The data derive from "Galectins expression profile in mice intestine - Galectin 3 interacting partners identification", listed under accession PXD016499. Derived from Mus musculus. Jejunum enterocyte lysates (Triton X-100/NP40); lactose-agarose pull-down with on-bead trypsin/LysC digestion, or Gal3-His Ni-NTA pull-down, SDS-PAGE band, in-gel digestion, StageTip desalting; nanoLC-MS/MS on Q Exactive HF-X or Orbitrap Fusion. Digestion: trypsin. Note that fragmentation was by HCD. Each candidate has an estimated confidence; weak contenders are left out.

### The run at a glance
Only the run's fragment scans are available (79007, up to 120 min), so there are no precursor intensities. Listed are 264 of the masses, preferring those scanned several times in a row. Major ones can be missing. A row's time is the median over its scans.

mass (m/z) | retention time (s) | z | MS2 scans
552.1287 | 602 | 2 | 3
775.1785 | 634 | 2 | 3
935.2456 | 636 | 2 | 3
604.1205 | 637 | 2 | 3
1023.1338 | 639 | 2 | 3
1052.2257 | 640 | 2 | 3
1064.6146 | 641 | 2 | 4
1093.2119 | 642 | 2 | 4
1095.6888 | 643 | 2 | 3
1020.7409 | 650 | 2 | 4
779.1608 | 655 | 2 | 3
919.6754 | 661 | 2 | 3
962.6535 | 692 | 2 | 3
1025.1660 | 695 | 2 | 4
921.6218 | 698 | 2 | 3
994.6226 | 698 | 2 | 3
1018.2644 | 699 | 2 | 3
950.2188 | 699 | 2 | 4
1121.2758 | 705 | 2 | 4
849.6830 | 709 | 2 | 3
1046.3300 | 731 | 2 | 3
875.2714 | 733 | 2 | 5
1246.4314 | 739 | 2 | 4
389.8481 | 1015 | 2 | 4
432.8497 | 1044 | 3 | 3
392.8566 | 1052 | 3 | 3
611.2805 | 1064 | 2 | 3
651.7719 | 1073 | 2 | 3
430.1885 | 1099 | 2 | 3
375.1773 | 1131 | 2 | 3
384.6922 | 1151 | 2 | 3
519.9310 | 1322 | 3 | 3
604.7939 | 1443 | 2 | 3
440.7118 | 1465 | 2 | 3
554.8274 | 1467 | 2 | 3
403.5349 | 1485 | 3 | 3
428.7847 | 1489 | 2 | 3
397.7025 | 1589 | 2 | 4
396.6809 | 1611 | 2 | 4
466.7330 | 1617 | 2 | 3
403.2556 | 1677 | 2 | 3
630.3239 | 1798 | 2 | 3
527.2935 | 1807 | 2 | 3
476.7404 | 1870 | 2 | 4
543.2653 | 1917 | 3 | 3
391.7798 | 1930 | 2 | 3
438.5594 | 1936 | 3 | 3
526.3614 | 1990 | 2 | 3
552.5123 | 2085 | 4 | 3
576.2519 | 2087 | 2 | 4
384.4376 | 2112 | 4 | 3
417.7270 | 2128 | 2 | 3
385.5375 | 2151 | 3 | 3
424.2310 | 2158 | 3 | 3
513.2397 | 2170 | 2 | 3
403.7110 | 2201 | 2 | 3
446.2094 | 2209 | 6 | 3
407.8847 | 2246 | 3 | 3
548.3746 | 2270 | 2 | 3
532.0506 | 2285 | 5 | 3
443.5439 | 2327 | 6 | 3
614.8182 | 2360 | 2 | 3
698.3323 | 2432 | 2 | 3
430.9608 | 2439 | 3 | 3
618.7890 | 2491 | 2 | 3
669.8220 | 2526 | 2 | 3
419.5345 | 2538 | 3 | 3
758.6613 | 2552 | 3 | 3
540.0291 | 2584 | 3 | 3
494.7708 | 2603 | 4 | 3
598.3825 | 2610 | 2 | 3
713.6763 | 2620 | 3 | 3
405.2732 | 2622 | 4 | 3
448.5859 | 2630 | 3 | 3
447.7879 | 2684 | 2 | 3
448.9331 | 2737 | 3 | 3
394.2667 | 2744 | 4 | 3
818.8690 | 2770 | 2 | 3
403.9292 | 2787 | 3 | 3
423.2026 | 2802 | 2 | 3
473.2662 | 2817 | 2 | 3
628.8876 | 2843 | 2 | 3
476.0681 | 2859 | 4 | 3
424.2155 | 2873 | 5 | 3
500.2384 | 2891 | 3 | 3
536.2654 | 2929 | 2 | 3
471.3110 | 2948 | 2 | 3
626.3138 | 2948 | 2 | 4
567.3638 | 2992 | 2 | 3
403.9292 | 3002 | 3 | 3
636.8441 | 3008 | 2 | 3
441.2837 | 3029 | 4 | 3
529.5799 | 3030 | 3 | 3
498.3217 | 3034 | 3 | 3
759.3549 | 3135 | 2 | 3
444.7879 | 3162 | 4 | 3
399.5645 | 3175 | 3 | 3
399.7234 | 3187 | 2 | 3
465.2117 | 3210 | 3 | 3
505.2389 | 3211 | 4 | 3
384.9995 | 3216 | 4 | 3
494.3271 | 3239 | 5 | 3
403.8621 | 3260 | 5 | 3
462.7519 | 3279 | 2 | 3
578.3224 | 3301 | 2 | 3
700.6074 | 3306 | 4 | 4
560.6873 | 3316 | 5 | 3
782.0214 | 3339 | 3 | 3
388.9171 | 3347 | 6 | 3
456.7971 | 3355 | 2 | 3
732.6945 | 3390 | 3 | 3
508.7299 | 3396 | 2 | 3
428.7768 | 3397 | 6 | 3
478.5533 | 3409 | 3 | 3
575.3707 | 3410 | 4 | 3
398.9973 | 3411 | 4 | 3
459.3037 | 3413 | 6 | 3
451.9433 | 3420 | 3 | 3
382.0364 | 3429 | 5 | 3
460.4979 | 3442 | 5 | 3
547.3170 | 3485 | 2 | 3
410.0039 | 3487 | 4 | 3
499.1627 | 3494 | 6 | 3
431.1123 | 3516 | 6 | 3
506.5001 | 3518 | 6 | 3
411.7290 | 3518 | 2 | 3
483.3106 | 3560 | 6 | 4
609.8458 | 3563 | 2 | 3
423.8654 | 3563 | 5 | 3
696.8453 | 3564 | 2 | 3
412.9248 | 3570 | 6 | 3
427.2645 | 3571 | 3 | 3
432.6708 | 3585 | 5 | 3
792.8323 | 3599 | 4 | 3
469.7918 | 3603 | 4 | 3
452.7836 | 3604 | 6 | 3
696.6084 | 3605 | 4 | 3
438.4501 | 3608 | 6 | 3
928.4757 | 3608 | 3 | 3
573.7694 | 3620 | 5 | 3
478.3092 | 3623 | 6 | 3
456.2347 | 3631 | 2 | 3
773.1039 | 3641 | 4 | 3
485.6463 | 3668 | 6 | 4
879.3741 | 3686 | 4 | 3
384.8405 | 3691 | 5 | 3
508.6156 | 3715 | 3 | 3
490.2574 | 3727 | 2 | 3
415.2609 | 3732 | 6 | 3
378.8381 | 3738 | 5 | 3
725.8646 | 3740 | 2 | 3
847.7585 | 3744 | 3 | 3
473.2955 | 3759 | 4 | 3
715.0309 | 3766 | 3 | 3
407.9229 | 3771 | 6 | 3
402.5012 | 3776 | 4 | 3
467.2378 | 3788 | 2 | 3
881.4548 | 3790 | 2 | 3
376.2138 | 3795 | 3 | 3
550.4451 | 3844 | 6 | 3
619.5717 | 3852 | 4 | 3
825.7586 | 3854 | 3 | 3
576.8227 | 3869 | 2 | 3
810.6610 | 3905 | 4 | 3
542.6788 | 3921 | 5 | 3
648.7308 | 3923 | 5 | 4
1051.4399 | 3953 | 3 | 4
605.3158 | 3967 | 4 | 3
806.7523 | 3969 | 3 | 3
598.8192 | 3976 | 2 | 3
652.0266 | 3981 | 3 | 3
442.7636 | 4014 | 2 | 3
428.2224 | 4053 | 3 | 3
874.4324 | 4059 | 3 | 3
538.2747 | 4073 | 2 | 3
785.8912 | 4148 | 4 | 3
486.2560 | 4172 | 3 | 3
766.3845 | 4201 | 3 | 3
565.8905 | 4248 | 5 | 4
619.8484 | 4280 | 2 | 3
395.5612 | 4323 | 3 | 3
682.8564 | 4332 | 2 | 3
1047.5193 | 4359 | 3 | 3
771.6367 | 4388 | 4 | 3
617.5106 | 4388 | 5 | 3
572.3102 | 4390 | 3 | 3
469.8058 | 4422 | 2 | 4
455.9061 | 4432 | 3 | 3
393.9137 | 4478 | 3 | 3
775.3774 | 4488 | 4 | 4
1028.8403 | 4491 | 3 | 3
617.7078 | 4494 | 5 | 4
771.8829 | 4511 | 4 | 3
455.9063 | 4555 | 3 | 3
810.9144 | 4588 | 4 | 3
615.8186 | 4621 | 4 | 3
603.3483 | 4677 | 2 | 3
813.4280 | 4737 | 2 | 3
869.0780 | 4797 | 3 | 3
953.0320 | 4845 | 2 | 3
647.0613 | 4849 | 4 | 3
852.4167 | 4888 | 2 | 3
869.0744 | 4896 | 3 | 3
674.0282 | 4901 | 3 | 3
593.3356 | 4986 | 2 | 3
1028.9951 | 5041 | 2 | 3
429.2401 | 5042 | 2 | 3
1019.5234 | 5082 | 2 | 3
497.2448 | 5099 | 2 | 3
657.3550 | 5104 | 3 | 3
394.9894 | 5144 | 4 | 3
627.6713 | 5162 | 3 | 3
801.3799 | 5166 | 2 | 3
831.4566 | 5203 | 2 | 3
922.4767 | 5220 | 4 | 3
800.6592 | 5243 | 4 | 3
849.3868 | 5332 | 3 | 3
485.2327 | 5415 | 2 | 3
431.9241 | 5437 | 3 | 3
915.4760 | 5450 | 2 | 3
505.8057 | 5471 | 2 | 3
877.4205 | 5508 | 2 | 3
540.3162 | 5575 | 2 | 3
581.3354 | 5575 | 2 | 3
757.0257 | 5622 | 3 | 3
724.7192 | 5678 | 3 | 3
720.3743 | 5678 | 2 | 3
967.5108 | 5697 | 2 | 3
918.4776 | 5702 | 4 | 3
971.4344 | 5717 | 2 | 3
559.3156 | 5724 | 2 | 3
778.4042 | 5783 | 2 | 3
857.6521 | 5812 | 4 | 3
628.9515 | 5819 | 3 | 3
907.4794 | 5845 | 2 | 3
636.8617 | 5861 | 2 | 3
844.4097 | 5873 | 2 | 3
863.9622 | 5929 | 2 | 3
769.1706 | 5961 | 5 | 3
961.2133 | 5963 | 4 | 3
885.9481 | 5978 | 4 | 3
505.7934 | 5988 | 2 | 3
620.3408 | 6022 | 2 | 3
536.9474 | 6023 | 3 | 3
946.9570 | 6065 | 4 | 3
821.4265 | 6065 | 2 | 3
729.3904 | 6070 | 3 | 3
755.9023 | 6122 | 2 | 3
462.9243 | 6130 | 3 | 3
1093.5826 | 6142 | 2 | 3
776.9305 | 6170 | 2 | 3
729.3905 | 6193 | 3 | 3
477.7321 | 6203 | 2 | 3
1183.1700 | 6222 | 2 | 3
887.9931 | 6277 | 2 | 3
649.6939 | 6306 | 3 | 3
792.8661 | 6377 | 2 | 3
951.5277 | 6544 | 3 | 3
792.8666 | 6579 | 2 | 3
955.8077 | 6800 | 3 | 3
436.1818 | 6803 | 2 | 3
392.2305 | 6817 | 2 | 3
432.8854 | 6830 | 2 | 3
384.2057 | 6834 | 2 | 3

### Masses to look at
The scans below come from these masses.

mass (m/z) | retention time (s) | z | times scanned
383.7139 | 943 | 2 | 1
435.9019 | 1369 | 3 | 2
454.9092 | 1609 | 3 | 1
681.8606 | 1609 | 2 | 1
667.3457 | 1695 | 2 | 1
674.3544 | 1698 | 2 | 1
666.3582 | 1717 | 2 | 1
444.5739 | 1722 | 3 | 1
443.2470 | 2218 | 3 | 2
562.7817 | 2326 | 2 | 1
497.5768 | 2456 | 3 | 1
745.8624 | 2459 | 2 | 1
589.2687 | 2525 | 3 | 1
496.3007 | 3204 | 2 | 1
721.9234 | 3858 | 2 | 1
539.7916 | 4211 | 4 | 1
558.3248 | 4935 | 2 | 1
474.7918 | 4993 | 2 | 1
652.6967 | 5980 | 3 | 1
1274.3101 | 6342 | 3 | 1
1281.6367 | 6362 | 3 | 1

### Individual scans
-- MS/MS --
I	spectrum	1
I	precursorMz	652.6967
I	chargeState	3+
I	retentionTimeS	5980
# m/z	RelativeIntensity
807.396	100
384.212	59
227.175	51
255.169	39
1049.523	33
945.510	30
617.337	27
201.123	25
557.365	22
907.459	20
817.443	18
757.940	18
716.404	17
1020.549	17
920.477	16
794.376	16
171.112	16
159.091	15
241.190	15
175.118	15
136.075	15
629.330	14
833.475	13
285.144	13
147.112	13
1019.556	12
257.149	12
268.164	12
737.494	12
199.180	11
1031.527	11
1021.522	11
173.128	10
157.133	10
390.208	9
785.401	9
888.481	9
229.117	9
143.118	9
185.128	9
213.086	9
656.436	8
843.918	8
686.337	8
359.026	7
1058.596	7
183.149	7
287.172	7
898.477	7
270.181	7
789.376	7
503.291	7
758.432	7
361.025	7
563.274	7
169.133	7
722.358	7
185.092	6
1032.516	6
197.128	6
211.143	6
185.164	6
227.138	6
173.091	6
Peaks accounted for: 175.118 = y1, 390.208 = y3, 503.291 = y4, 617.337 = y5, 716.404 = y6, 817.443 = y7, 888.481 = y8, 945.510 = y9, 1058.596 = y10, 171.112 = b2, 270.181 = b3, 785.401 = b8, 898.477 = b9, 920.477 = y18-NH3(2+), 143.118 = a2
Call: VAVIDTEGLLGATVNLSQR, 99%

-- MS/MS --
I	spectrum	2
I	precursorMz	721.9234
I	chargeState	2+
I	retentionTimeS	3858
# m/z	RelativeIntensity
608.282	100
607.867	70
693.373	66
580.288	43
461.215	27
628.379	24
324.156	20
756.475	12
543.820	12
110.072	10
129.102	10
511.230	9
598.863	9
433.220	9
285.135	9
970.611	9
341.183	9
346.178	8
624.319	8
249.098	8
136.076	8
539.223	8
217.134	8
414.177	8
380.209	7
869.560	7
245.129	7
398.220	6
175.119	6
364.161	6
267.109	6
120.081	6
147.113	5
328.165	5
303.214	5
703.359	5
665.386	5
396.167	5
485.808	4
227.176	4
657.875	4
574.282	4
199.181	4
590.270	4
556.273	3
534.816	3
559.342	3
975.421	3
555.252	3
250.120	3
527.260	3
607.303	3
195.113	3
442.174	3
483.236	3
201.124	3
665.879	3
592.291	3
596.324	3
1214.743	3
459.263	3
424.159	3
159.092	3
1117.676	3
Peaks accounted for: 147.113 = y1, 303.214 = y2, 628.379 = y5, 756.475 = y6, 869.560 = y7, 970.611 = y8, 485.808 = y8(2+), 1117.676 = y9, 559.342 = y9(2+), 607.867 = y10(2+), 665.386 = y11(2+), 574.282 = b5, 129.102 = y1-H2O, 598.863 = y10-H2O(2+), 556.273 = b5-H2O, 201.124 = a2, 328.165 = int. PFT-H2O, 346.178 = int. PFT, 459.263 = int. PFTI, 120.081 = imm. F
Call: LDPFTIKPLDRK, 99%

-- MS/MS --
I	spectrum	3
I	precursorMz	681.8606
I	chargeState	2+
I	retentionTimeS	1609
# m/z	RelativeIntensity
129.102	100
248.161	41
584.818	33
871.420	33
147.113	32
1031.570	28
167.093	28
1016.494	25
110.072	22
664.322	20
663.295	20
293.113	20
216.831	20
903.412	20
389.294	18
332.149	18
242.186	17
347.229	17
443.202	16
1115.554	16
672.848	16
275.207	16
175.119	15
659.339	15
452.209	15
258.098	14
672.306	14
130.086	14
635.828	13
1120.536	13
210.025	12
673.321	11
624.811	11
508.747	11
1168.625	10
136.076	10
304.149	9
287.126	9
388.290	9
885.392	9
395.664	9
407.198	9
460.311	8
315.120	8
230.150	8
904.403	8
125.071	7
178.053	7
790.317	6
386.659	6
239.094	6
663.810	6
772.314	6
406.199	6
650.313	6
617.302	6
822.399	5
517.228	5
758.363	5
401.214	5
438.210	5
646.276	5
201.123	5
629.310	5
Peaks accounted for: none
Call: not identified

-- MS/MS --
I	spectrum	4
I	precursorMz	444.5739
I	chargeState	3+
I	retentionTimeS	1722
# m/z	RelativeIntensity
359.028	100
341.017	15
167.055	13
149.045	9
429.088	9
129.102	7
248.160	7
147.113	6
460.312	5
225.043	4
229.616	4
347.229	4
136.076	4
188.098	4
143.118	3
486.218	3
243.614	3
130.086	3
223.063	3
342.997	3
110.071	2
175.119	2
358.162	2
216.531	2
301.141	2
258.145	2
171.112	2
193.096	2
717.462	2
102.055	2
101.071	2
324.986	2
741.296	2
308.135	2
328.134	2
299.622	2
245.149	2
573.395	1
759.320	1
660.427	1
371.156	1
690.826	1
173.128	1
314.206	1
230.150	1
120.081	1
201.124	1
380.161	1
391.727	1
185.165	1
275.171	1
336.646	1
Peaks accounted for: 147.113 = y1, 248.160 = y2, 347.229 = y3, 460.312 = y4, 573.395 = y5, 660.427 = y6, 301.141 = b2, 358.162 = b3, 486.218 = b4, 243.614 = b4(2+), 308.135 = b5(2+), 336.646 = b6(2+), 759.320 = b7, 380.161 = b7(2+), 129.102 = y1-H2O, 130.086 = y1-NH3, 230.150 = y2-H2O, 299.622 = b5-NH3(2+), 328.134 = b6-NH3(2+), 371.156 = b7-H2O(2+), 258.145 = int. GSI, 314.206 = int. SIL, 101.071 = imm. Q, 102.055 = imm. E, 110.071 = imm. H
Call: (+26)-HHGQEGSILVTK, 90%

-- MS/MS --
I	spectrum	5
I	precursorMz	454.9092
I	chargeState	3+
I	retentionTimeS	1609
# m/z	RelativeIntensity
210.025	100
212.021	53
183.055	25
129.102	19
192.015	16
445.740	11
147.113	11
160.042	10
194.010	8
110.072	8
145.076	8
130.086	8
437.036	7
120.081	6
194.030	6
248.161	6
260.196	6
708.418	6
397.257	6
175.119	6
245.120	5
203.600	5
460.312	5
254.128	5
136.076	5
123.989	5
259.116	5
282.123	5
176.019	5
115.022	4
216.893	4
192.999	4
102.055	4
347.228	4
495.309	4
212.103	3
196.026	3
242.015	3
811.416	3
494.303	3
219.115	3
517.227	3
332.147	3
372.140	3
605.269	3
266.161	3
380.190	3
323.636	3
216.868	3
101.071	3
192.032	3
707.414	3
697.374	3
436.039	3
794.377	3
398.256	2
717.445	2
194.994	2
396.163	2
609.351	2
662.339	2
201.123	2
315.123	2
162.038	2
Peaks accounted for: 147.113 = y1, 248.161 = y2, 347.228 = y3, 460.312 = y4, 717.445 = y7, 332.147 = b2, 517.227 = b4, 259.116 = b4(2+), 323.636 = b5(2+), 129.102 = y1-H2O, 130.086 = y1-NH3, 315.123 = b5-NH3(2+), 101.071 = imm. Q, 102.055 = imm. E, 110.072 = imm. H
Call: (cam)-HHGQEGSILVTK, 25% or HH(cam)GQEGSILVTK, 5% or H(cam)HGQEGSILVTK, 5%
Too few site-determining ions to place the modification firmly.

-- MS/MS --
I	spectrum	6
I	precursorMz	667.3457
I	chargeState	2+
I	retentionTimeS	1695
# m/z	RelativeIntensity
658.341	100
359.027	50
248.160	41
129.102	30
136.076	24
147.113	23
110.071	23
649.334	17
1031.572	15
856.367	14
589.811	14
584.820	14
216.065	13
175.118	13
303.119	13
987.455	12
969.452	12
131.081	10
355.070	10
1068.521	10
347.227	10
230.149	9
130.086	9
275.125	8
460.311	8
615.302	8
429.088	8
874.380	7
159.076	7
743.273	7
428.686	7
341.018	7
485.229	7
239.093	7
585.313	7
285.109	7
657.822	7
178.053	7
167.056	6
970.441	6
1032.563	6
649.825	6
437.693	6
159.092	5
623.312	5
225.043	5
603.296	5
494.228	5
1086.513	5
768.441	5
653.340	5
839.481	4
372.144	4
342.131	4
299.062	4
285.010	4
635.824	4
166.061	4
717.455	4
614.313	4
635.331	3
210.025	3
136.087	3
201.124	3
Against scan 4, the neutral mass is about 1.98 Da heavier. Shared peaks include that scan's y1, y2, y3 and y4. Shifted by that mass: that scan's b2 to 303.119.
Peaks accounted for: 147.113 = y1, 248.160 = y2, 347.227 = y3, 460.311 = y4, 717.455 = y7, 1031.572 = y10, 584.820 = y11(2+), 166.061 = b1, 303.119 = b2, 874.380 = b8, 437.693 = b8(2+), 987.455 = b9, 129.102 = y1-H2O, 130.086 = y1-NH3, 230.149 = y2-H2O, 285.109 = b2-H2O, 342.131 = b3-H2O, 372.144 = b7-H2O(2+), 856.367 = b8-H2O, 428.686 = b8-H2O(2+), 969.452 = b9-H2O, 970.441 = b9-NH3, 485.229 = b9-H2O(2+), 1068.521 = b10-H2O, 275.125 = a2, 658.341 = prec-H2O(2+), 201.124 = int. SI, 110.071 = imm. H
Call: (fo)-HHGQEGSILVTK, 85%

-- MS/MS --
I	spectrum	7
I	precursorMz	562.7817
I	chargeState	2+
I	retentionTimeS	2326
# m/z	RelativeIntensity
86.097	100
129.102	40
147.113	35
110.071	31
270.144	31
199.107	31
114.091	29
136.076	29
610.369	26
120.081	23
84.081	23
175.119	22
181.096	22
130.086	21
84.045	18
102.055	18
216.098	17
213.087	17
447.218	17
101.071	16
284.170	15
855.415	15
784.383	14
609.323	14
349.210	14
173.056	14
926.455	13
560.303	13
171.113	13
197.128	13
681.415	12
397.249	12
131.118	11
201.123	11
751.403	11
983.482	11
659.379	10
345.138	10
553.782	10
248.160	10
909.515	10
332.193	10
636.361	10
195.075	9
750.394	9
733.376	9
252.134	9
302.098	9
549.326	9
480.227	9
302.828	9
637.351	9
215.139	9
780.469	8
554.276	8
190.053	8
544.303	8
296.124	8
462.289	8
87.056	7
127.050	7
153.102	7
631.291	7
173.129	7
Peaks accounted for: 147.113 = y1, 284.170 = y2, 784.383 = y6, 855.415 = y7, 926.455 = y8, 983.482 = y9, 199.107 = b2, 270.144 = b3, 129.102 = y1-H2O, 130.086 = y1-NH3, 181.096 = b2-H2O, 252.134 = b3-H2O, 114.091 = a1, 171.113 = a2, 553.782 = prec-H2O(2+), 84.045 = imm. E-H2O, 84.081 = imm. K-NH3, 86.097 = imm. L/I, 102.055 = imm. E, 110.071 = imm. H
Call: (ac)-VGAAEEELHK, 85%

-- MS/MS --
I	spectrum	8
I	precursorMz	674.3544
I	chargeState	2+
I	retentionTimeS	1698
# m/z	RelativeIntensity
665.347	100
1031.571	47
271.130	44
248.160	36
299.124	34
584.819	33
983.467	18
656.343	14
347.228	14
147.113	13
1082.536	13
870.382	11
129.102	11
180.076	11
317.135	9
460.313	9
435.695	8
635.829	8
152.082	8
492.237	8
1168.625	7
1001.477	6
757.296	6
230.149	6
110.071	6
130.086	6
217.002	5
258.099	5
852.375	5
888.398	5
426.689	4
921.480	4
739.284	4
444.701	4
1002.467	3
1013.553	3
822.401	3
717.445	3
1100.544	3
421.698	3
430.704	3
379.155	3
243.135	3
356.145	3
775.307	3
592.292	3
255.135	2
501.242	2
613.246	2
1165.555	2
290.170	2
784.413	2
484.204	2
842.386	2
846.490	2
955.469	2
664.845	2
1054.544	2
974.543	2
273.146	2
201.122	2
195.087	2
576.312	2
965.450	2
Compared with scan 6, this peptide measures about 14.02 Da heavier. Shared peaks include that scan's y1, y2, y3, y4, y7, y10 and y11(2+). Shifted by that mass, divided by the ion's charge: scan 6's b1 to 180.076, b2 to 317.135, b8 to 888.398, b8(2+) to 444.701, b9 to 1001.477.
Peaks accounted for: 147.113 = y1, 248.160 = y2, 347.228 = y3, 460.313 = y4, 717.445 = y7, 846.490 = y8, 974.543 = y9, 1031.571 = y10, 1168.625 = y11, 584.819 = y11(2+), 180.076 = b1, 317.135 = b2, 775.307 = b7, 888.398 = b8, 444.701 = b8(2+), 1001.477 = b9, 501.242 = b9(2+), 1100.544 = b10, 129.102 = y1-H2O, 130.086 = y1-NH3, 230.149 = y2-H2O, 1013.553 = y10-H2O, 299.124 = b2-H2O, 356.145 = b3-H2O, 484.204 = b4-H2O, 613.246 = b5-H2O, 757.296 = b7-H2O, 379.155 = b7-H2O(2+), 870.382 = b8-H2O, 435.695 = b8-H2O(2+), 983.467 = b9-H2O, 492.237 = b9-H2O(2+), 1082.536 = b10-H2O, 592.292 = b11-H2O(2+), 152.082 = a1, 665.347 = prec-H2O(2+), 195.087 = int. HG, 201.122 = int. SI, 110.071 = imm. H
Call: (ac)-HHGQEGSILVTK, 80%

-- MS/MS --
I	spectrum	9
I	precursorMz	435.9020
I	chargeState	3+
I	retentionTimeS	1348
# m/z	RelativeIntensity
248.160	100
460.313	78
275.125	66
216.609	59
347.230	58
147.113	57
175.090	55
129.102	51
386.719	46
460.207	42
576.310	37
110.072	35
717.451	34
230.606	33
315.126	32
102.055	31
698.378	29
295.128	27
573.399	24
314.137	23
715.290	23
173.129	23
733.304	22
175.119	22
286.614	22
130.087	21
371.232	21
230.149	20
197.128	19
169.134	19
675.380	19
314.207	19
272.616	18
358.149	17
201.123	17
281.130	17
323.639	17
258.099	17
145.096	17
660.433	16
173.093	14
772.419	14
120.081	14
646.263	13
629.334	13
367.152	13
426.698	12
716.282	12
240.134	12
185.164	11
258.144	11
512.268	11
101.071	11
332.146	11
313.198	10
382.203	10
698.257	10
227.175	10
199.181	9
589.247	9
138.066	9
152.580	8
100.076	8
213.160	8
Relative to scan 4, this peptide measures about 26.02 Da lighter. Recurring here: that scan's y1, y2, y3, y4, y5 and y6. Moved by the same mass, divided by the ion's charge: scan 4's b2 to 275.125, b3 to 332.146, b4 to 460.207, b4(2+) to 230.606, b5(2+) to 295.128.
Peaks accounted for: 147.113 = y1, 248.160 = y2, 347.230 = y3, 460.313 = y4, 573.399 = y5, 660.433 = y6, 717.451 = y7, 275.125 = b2, 138.066 = b2(2+), 332.146 = b3, 460.207 = b4, 230.606 = b4(2+), 589.247 = b5, 295.128 = b5(2+), 646.263 = b6, 323.639 = b6(2+), 733.304 = b7, 367.152 = b7(2+), 129.102 = y1-H2O, 130.087 = y1-NH3, 230.149 = y2-H2O, 576.310 = y11-NH3(2+), 314.137 = b3-H2O, 286.614 = b5-NH3(2+), 315.126 = b6-NH3(2+), 715.290 = b7-H2O, 716.282 = b7-NH3, 358.149 = b7-H2O(2+), 173.129 = int. SI-CO, 185.164 = int. LV-CO, 199.181 = int. IL-CO, 201.123 = int. SI, 213.160 = int. LV, 227.175 = int. IL, 240.134 = int. GSI-H2O, 258.144 = int. GSI, 314.207 = int. SIL, 371.232 = int. GSIL, 101.071 = imm. Q, 102.055 = imm. E, 110.072 = imm. H
Call: HHGQEGSILVTK, 99%

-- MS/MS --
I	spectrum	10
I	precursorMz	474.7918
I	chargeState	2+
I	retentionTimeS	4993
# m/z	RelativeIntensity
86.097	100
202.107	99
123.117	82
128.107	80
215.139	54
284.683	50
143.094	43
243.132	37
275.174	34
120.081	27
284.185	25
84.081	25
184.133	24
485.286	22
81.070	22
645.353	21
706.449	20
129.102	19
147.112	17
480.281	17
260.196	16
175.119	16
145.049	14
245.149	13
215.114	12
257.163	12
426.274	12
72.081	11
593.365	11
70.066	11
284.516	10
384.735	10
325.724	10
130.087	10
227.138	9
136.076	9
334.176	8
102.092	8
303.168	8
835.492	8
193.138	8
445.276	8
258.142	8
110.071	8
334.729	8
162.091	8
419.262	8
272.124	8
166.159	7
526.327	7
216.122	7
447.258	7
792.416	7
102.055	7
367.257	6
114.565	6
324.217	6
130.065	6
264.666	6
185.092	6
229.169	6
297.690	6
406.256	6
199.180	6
Peaks accounted for: 147.112 = y1, 260.196 = y2, 480.281 = y4, 593.365 = y5, 706.449 = y6, 835.492 = y7, 243.132 = b2, 526.327 = b5, 129.102 = y1-H2O, 130.087 = y1-NH3, 215.139 = a2, 334.176 = int. LGY, 447.258 = int. LLGY, 84.081 = imm. K-NH3, 86.097 = imm. L/I, 102.055 = imm. E, 136.076 = imm. Y
Call: LELLGYLK, 95%

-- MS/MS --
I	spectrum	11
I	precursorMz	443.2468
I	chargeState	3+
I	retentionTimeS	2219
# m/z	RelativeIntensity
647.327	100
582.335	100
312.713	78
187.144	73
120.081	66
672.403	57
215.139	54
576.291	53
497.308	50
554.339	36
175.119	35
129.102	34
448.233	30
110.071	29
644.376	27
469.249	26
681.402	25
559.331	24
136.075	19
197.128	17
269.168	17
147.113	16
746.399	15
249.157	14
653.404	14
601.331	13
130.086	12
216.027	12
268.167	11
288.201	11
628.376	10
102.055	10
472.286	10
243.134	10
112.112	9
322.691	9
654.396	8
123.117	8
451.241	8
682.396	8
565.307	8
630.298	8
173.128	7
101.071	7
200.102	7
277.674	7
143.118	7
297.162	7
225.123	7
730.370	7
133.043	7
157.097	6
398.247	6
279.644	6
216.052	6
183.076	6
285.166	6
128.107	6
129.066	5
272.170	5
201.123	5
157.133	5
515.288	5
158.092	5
Peaks accounted for: 175.119 = y1, 288.201 = y2, 448.233 = y3, 576.291 = y4, 647.327 = y5, 746.399 = y6, 285.166 = b2, 469.249 = b4, 582.335 = b5, 681.402 = b6, 158.092 = y1-NH3, 630.298 = y5-NH3, 451.241 = b4-H2O, 565.307 = b5-NH3, 101.071 = a1, 554.339 = a5, 653.404 = a6, 133.043 = imm. C(cam)
Call: QRPSLVAQC(cam)LR, 99%

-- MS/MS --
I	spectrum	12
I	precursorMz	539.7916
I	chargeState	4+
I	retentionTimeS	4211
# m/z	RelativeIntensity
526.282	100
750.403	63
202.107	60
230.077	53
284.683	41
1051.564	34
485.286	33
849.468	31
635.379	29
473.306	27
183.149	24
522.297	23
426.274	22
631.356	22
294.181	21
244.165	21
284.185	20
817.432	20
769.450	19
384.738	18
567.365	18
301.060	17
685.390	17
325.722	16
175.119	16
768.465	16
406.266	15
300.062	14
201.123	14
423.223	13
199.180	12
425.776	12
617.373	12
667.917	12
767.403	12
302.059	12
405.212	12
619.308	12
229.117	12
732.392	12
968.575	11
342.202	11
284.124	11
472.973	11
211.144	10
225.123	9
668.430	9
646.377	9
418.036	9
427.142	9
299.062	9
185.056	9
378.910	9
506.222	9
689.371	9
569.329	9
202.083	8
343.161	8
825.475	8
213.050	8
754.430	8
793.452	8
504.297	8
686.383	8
Peaks accounted for: 175.119 = y1, 617.373 = y5, 754.430 = y6, 825.475 = y7, 1051.564 = y9, 526.282 = y9(2+), 631.356 = y11(2+), 342.202 = b3, 569.329 = b5, 732.392 = b6, 199.180 = a2, 343.161 = int. DIN, 506.222 = int. DINY
Call: IIDINYYPIPEAHLSNKR, 99%
Looks chimeric with: DNVDLVEFK [z=2] - 230.077 = b2, 294.181 = y2, 423.223 = y3, 635.379 = y5, 750.403 = y6, 849.468 = y7

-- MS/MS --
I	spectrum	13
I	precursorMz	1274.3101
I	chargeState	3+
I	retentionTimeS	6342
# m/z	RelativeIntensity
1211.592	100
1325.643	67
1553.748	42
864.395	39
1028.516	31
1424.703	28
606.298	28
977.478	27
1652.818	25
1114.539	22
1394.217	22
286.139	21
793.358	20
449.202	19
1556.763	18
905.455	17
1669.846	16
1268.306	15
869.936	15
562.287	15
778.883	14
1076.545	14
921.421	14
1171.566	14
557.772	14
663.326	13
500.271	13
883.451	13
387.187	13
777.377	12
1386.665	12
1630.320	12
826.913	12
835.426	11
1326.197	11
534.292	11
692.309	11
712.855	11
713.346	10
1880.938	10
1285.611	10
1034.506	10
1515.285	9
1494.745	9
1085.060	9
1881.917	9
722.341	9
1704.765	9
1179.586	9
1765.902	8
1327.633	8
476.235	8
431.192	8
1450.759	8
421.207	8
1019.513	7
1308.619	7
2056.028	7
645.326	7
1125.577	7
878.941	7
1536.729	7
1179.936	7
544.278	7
Peaks accounted for: 476.235 = y4, 692.309 = y6, 793.358 = y7, 864.395 = y8, 977.478 = y9, 1114.539 = y10, 557.772 = y10(2+), 1211.592 = y11, 606.298 = y11(2+), 1325.643 = y12, 1424.703 = y13, 712.855 = y13(2+), 1553.748 = y14, 777.377 = y14(2+), 1652.818 = y15, 826.913 = y15(2+), 1765.902 = y16, 883.451 = y16(2+), 1880.938 = y17, 1076.545 = y20(2+), 1394.217 = y26(2+), 1450.759 = y27(2+), 1515.285 = y28(2+), 1630.320 = y30(2+), 286.139 = b3, 449.202 = b4, 562.287 = b5, 921.421 = b8, 1034.506 = b9, 1171.566 = b10, 1285.611 = b11, 1386.665 = b12, 722.341 = b13(2+), 1556.763 = b14, 778.883 = b14(2+), 1669.846 = b15, 835.426 = b15(2+), 878.941 = b16(2+), 2056.028 = b19, 1028.516 = b19(2+), 1085.060 = b20(2+), 1308.619 = y12-NH3, 1536.729 = y14-NH3, 431.192 = b4-H2O, 544.278 = b5-H2O, 645.326 = b6-H2O, 869.936 = b16-H2O(2+), 905.455 = b17-H2O(2+), 1019.513 = b19-H2O(2+), 1125.577 = b21-H2O(2+), 421.207 = a4, 534.292 = a5, 1268.306 = prec-H2O(3+), 387.187 = int. SALD
Call: EGVYITEEIHNTGLLSALDLVEVNPHLATSEEEAK, 99%

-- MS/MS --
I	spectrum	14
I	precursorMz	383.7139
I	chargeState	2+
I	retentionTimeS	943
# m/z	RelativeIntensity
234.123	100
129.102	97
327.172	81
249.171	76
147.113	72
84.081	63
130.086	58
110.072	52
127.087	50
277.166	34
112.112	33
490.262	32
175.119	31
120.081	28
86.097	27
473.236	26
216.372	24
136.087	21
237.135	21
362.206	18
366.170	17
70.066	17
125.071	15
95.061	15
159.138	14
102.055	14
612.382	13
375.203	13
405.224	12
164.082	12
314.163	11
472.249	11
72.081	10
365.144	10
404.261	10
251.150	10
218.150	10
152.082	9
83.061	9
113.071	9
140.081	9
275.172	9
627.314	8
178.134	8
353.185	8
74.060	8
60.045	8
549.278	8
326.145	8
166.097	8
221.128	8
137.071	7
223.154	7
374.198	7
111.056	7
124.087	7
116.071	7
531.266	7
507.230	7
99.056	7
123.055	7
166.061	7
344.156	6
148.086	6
Peaks accounted for: 147.113 = y1, 218.150 = y2, 275.172 = y3, 362.206 = y4, 490.262 = y5, 314.163 = y6(2+), 277.166 = b2, 405.224 = b3, 549.278 = b5, 129.102 = y1-H2O, 130.086 = y1-NH3, 472.249 = y5-H2O, 473.236 = y5-NH3, 531.266 = b5-H2O, 112.112 = a1, 249.171 = a2, 375.203 = prec-NH3(2+), 344.156 = int. QSGA, 60.045 = imm. S, 84.081 = imm. K-NH3, 86.097 = imm. L/I, 110.072 = imm. H
Call: (+26)-IHQSGAK, 85%

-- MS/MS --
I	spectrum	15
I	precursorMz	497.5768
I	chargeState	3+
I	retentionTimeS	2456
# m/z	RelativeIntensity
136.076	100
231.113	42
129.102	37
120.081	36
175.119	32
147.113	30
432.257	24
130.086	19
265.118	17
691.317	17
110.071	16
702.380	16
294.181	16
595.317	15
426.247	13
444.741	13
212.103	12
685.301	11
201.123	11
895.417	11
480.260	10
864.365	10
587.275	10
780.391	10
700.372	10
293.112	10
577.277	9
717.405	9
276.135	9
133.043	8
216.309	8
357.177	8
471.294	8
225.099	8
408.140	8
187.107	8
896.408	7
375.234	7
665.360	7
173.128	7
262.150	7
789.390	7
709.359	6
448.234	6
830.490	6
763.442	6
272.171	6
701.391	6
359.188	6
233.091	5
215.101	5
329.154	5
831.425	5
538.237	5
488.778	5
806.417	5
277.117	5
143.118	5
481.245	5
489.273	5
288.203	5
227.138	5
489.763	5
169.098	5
Peaks accounted for: 175.119 = y1, 262.150 = y2, 375.234 = y3, 432.257 = y4, 595.317 = y5, 709.359 = y6, 806.417 = y7, 538.237 = b5, 685.301 = b6, 896.408 = b8, 789.390 = y7-NH3, 110.071 = imm. H, 120.081 = imm. F, 136.076 = imm. Y
Call: AQSHNFPNYGLSR, 99%

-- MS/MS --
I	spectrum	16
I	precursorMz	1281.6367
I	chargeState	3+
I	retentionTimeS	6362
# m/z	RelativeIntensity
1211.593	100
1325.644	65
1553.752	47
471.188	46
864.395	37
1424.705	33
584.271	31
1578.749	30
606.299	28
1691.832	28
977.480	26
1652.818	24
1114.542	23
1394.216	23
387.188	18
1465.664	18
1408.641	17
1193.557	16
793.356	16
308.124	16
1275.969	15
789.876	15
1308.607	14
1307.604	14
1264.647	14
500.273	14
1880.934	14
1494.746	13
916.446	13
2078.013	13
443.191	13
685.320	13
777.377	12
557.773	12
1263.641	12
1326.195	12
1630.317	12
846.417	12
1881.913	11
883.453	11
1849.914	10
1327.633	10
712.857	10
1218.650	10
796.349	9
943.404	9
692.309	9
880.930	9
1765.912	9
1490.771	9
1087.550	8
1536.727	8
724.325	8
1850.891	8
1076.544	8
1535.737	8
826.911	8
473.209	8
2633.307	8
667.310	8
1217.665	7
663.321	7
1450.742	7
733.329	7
Relative to scan 13, this peptide measures about 21.98 Da heavier. Shared peaks include that scan's y15(2+), y16, y16(2+), y17, y20(2+), y26(2+), y27(2+) and y30(2+). Shifted by that mass: that scan's b3 to 308.124, b4 to 471.188, b5 to 584.271, b8 to 943.404, b10 to 1193.557.
Peaks accounted for: 692.309 = y6, 793.356 = y7, 864.395 = y8, 977.480 = y9, 1114.542 = y10, 557.773 = y10(2+), 1211.593 = y11, 606.299 = y11(2+), 1325.644 = y12, 663.321 = y12(2+), 1424.705 = y13, 712.857 = y13(2+), 1553.752 = y14, 777.377 = y14(2+), 1652.818 = y15, 826.911 = y15(2+), 1765.912 = y16, 883.453 = y16(2+), 1880.934 = y17, 1076.544 = y20(2+), 1394.216 = y26(2+), 1450.742 = y27(2+), 1630.317 = y30(2+), 308.124 = b3, 471.188 = b4, 584.271 = b5, 685.320 = b6, 943.404 = b8, 1193.557 = b10, 1307.604 = b11, 1408.641 = b12, 1465.664 = b13, 733.329 = b13(2+), 1578.749 = b14, 789.876 = b14(2+), 1691.832 = b15, 846.417 = b15(2+), 1849.914 = b17, 2078.013 = b19, 1308.607 = y12-NH3, 1535.737 = y14-H2O, 1536.727 = y14-NH3, 2633.307 = y25-NH3, 667.310 = b6-H2O, 796.349 = b7-H2O, 724.325 = b13-H2O(2+), 880.930 = b16-H2O(2+), 916.446 = b17-H2O(2+), 1087.550 = b20-NH3(2+), 443.191 = a4, 1275.969 = prec-NH3(3+), 387.188 = int. SALD
Call: EGVYITEEIHNTGLLSALDLVEVNPHLATSEEEAK, carrying a sodium ion in place of a proton (+21.982 Da) at an undetermined site, 85% or GEVYITEEIHNTGLLSALDLVEVNPHLATSEEEAK with a sodium ion in place of a proton (+21.982 Da); the site is not settled, 5%
These differ by one swap of neighbours.

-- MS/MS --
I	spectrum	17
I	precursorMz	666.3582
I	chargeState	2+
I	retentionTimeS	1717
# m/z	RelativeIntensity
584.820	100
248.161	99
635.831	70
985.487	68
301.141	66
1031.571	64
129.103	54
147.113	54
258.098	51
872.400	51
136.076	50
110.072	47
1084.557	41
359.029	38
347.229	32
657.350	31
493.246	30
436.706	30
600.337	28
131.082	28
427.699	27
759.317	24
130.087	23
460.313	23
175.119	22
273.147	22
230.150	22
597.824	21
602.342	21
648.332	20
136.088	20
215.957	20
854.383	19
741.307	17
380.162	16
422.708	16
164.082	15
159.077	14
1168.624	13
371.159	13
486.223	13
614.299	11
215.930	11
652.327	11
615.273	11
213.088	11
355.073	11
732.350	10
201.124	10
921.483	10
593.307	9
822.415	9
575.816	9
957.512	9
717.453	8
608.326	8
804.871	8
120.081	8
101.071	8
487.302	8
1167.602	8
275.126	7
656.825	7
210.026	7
Same neutral mass as scan 4, in a different charge state and at about the same time. The peaks in common include that scan's b2, b4, b7, b7(2+), y1, y2, y3 and y4.
Peaks accounted for: 147.113 = y1, 248.161 = y2, 347.229 = y3, 460.313 = y4, 717.453 = y7, 1031.571 = y10, 1168.624 = y11, 584.820 = y11(2+), 164.082 = b1, 301.141 = b2, 486.223 = b4, 759.317 = b7, 380.162 = b7(2+), 872.400 = b8, 436.706 = b8(2+), 985.487 = b9, 493.246 = b9(2+), 1084.557 = b10, 593.307 = b11(2+), 129.103 = y1-H2O, 130.087 = y1-NH3, 230.150 = y2-H2O, 575.816 = y11-H2O(2+), 741.307 = b7-H2O, 371.159 = b7-H2O(2+), 854.383 = b8-H2O, 427.699 = b8-H2O(2+), 1167.602 = b11-H2O, 136.088 = a1, 273.147 = a2, 657.350 = prec-H2O(2+), 201.124 = int. SI, 101.071 = imm. Q, 110.072 = imm. H
Call: (+26)-HHGQEGSILVTK, 80%

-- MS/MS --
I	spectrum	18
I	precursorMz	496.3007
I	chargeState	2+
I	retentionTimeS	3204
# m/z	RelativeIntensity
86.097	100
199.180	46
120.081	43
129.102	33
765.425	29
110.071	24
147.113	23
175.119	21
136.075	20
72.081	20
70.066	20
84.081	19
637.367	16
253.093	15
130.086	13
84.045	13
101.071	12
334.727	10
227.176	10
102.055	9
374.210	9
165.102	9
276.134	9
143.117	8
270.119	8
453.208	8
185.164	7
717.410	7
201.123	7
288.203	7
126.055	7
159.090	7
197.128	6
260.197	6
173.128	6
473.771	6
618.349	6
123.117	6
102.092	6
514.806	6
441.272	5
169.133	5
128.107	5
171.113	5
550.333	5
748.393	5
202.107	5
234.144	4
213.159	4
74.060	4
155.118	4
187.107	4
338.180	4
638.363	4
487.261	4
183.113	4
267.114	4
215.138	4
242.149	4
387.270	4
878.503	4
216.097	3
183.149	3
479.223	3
Peaks accounted for: 175.119 = y1, 288.203 = y2, 387.270 = y3, 550.333 = y4, 637.367 = y5, 765.425 = y6, 878.503 = y7, 227.176 = b2, 748.393 = y6-NH3, 374.210 = y6-H2O(2+), 199.180 = a2, 72.081 = imm. V, 84.045 = imm. Q-NH3, 86.097 = imm. L/I, 101.071 = imm. Q, 136.075 = imm. Y
Call: IIQSYVLR, 99%

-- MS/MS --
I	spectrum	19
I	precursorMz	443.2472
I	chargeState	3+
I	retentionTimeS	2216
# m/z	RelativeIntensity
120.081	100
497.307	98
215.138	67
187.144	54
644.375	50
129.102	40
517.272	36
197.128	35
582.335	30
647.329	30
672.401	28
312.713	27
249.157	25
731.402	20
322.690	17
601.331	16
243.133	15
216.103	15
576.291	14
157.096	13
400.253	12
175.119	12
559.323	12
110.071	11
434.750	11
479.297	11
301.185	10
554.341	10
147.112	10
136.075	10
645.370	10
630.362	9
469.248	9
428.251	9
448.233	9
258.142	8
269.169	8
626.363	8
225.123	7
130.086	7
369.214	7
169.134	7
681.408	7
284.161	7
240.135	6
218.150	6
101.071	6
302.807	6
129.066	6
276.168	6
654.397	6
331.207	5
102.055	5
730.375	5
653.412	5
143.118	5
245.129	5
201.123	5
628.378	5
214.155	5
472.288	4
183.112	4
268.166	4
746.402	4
The same precursor as scan 11 and at about the same time. Shared peaks include that scan's b4, b5, b6, y1, y3, y4, y5 and y6.
Peaks accounted for: 175.119 = y1, 448.233 = y3, 576.291 = y4, 647.329 = y5, 746.402 = y6, 469.248 = b4, 582.335 = b5, 681.408 = b6, 101.071 = a1, 554.341 = a5, 653.412 = a6
Call: QRPSLVAQC(cam)LR, 90%

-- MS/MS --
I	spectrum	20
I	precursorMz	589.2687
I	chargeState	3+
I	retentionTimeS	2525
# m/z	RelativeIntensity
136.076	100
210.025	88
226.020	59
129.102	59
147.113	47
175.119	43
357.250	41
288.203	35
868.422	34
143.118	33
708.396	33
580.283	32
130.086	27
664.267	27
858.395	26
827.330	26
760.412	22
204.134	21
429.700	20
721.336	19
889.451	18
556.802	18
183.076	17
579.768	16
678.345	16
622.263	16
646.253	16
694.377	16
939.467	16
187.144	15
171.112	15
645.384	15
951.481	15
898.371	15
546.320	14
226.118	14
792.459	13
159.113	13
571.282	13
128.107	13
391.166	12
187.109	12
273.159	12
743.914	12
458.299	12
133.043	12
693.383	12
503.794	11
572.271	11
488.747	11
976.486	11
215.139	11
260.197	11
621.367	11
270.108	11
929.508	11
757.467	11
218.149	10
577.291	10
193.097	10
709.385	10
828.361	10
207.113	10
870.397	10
Peaks accounted for: 147.113 = y1, 260.197 = y2, 357.250 = y3, 458.299 = y4, 621.367 = y5, 708.396 = y6, 868.422 = y7, 939.467 = y8, 664.267 = b6, 827.330 = b7, 898.371 = b8, 129.102 = y1-H2O, 130.086 = y1-NH3, 646.253 = b6-H2O, 133.043 = imm. C(cam), 136.076 = imm. Y
Call: SRM(ox)DGTYAC(cam)SYTPLK, 99%

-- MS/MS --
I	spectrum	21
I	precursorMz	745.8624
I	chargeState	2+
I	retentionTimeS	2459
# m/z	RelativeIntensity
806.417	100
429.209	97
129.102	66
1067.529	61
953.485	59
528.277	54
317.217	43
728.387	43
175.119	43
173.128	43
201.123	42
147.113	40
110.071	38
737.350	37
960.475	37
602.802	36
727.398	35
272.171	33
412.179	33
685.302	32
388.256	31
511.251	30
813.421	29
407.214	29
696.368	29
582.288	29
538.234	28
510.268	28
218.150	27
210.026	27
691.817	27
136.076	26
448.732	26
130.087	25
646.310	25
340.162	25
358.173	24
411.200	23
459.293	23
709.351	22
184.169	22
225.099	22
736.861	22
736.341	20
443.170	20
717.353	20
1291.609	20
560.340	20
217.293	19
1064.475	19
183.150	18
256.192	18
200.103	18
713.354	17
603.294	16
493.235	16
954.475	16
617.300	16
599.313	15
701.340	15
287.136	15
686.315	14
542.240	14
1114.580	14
Same neutral mass as scan 15, at another charge and at about the same time. Shared peaks include scan 15's b5, b6, y1, y6 and y7.
Peaks accounted for: 175.119 = y1, 709.351 = y6, 806.417 = y7, 953.485 = y8, 1067.529 = y9, 602.802 = y10(2+), 1291.609 = y11, 646.310 = y11(2+), 200.103 = b2, 287.136 = b3, 538.234 = b5, 685.302 = b6, 701.340 = y12-H2O(2+), 736.861 = prec-H2O(2+), 737.350 = prec-NH3(2+), 110.071 = imm. H, 136.076 = imm. Y
Call: AQSHNFPNYGLSR, 99%

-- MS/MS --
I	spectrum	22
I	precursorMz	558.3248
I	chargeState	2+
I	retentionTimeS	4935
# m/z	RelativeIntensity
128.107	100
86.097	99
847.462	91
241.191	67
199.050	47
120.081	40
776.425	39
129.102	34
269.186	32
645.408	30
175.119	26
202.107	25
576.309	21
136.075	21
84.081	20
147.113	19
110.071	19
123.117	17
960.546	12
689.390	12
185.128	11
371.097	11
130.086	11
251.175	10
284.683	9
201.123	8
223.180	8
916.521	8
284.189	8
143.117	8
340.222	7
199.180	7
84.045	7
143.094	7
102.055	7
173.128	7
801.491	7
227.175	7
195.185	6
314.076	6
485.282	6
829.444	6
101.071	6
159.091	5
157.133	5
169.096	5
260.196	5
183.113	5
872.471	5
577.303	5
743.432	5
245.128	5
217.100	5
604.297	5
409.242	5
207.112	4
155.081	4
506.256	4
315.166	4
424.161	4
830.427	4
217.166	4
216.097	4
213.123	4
Peaks accounted for: 175.119 = y1, 576.309 = y5, 689.390 = y6, 776.425 = y7, 847.462 = y8, 960.546 = y9, 269.186 = b2, 340.222 = b3, 829.444 = y8-H2O, 830.427 = y8-NH3, 251.175 = b2-H2O, 409.242 = b4-H2O, 128.107 = a1, 241.191 = a2, 157.133 = int. LA-CO, 173.128 = int. SI-CO, 183.113 = int. SI-H2O, 185.128 = int. LA, 201.123 = int. SI, 315.166 = int. SIN, 86.097 = imm. L/I
Call: (ac)-LLASINSTVR, 75%

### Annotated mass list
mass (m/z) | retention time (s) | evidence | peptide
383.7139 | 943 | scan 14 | (+26)-IHQSGAK
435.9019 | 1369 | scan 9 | HHGQEGSILVTK
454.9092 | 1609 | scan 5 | (cam)-HHGQEGSILVTK (only a guess)
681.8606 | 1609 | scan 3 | unlabelled
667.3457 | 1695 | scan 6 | (fo)-HHGQEGSILVTK
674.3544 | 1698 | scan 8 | (ac)-HHGQEGSILVTK (uncertain)
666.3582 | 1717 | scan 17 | (+26)-HHGQEGSILVTK (uncertain)
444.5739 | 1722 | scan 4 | (+26)-HHGQEGSILVTK
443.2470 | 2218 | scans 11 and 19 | QRPSLVAQC(cam)LR
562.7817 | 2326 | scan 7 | (ac)-VGAAEEELHK
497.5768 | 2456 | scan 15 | AQSHNFPNYGLSR
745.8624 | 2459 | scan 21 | AQSHNFPNYGLSR
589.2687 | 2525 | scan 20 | SRM(ox)DGTYAC(cam)SYTPLK
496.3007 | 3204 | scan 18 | IIQSYVLR
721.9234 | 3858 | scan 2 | LDPFTIKPLDRK
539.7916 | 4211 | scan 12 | IIDINYYPIPEAHLSNKR
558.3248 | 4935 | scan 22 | (ac)-LLASINSTVR (uncertain)
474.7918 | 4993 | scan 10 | LELLGYLK
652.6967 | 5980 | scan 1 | VAVIDTEGLLGATVNLSQR
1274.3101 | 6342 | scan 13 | EGVYITEEIHNTGLLSALDLVEVNPHLATSEEEAK
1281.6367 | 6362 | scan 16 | EGVYITEEIHNTGLLSALDLVEVNPHLATSEEEAK + a sodium ion in place of a proton (+21.982 Da) (site open)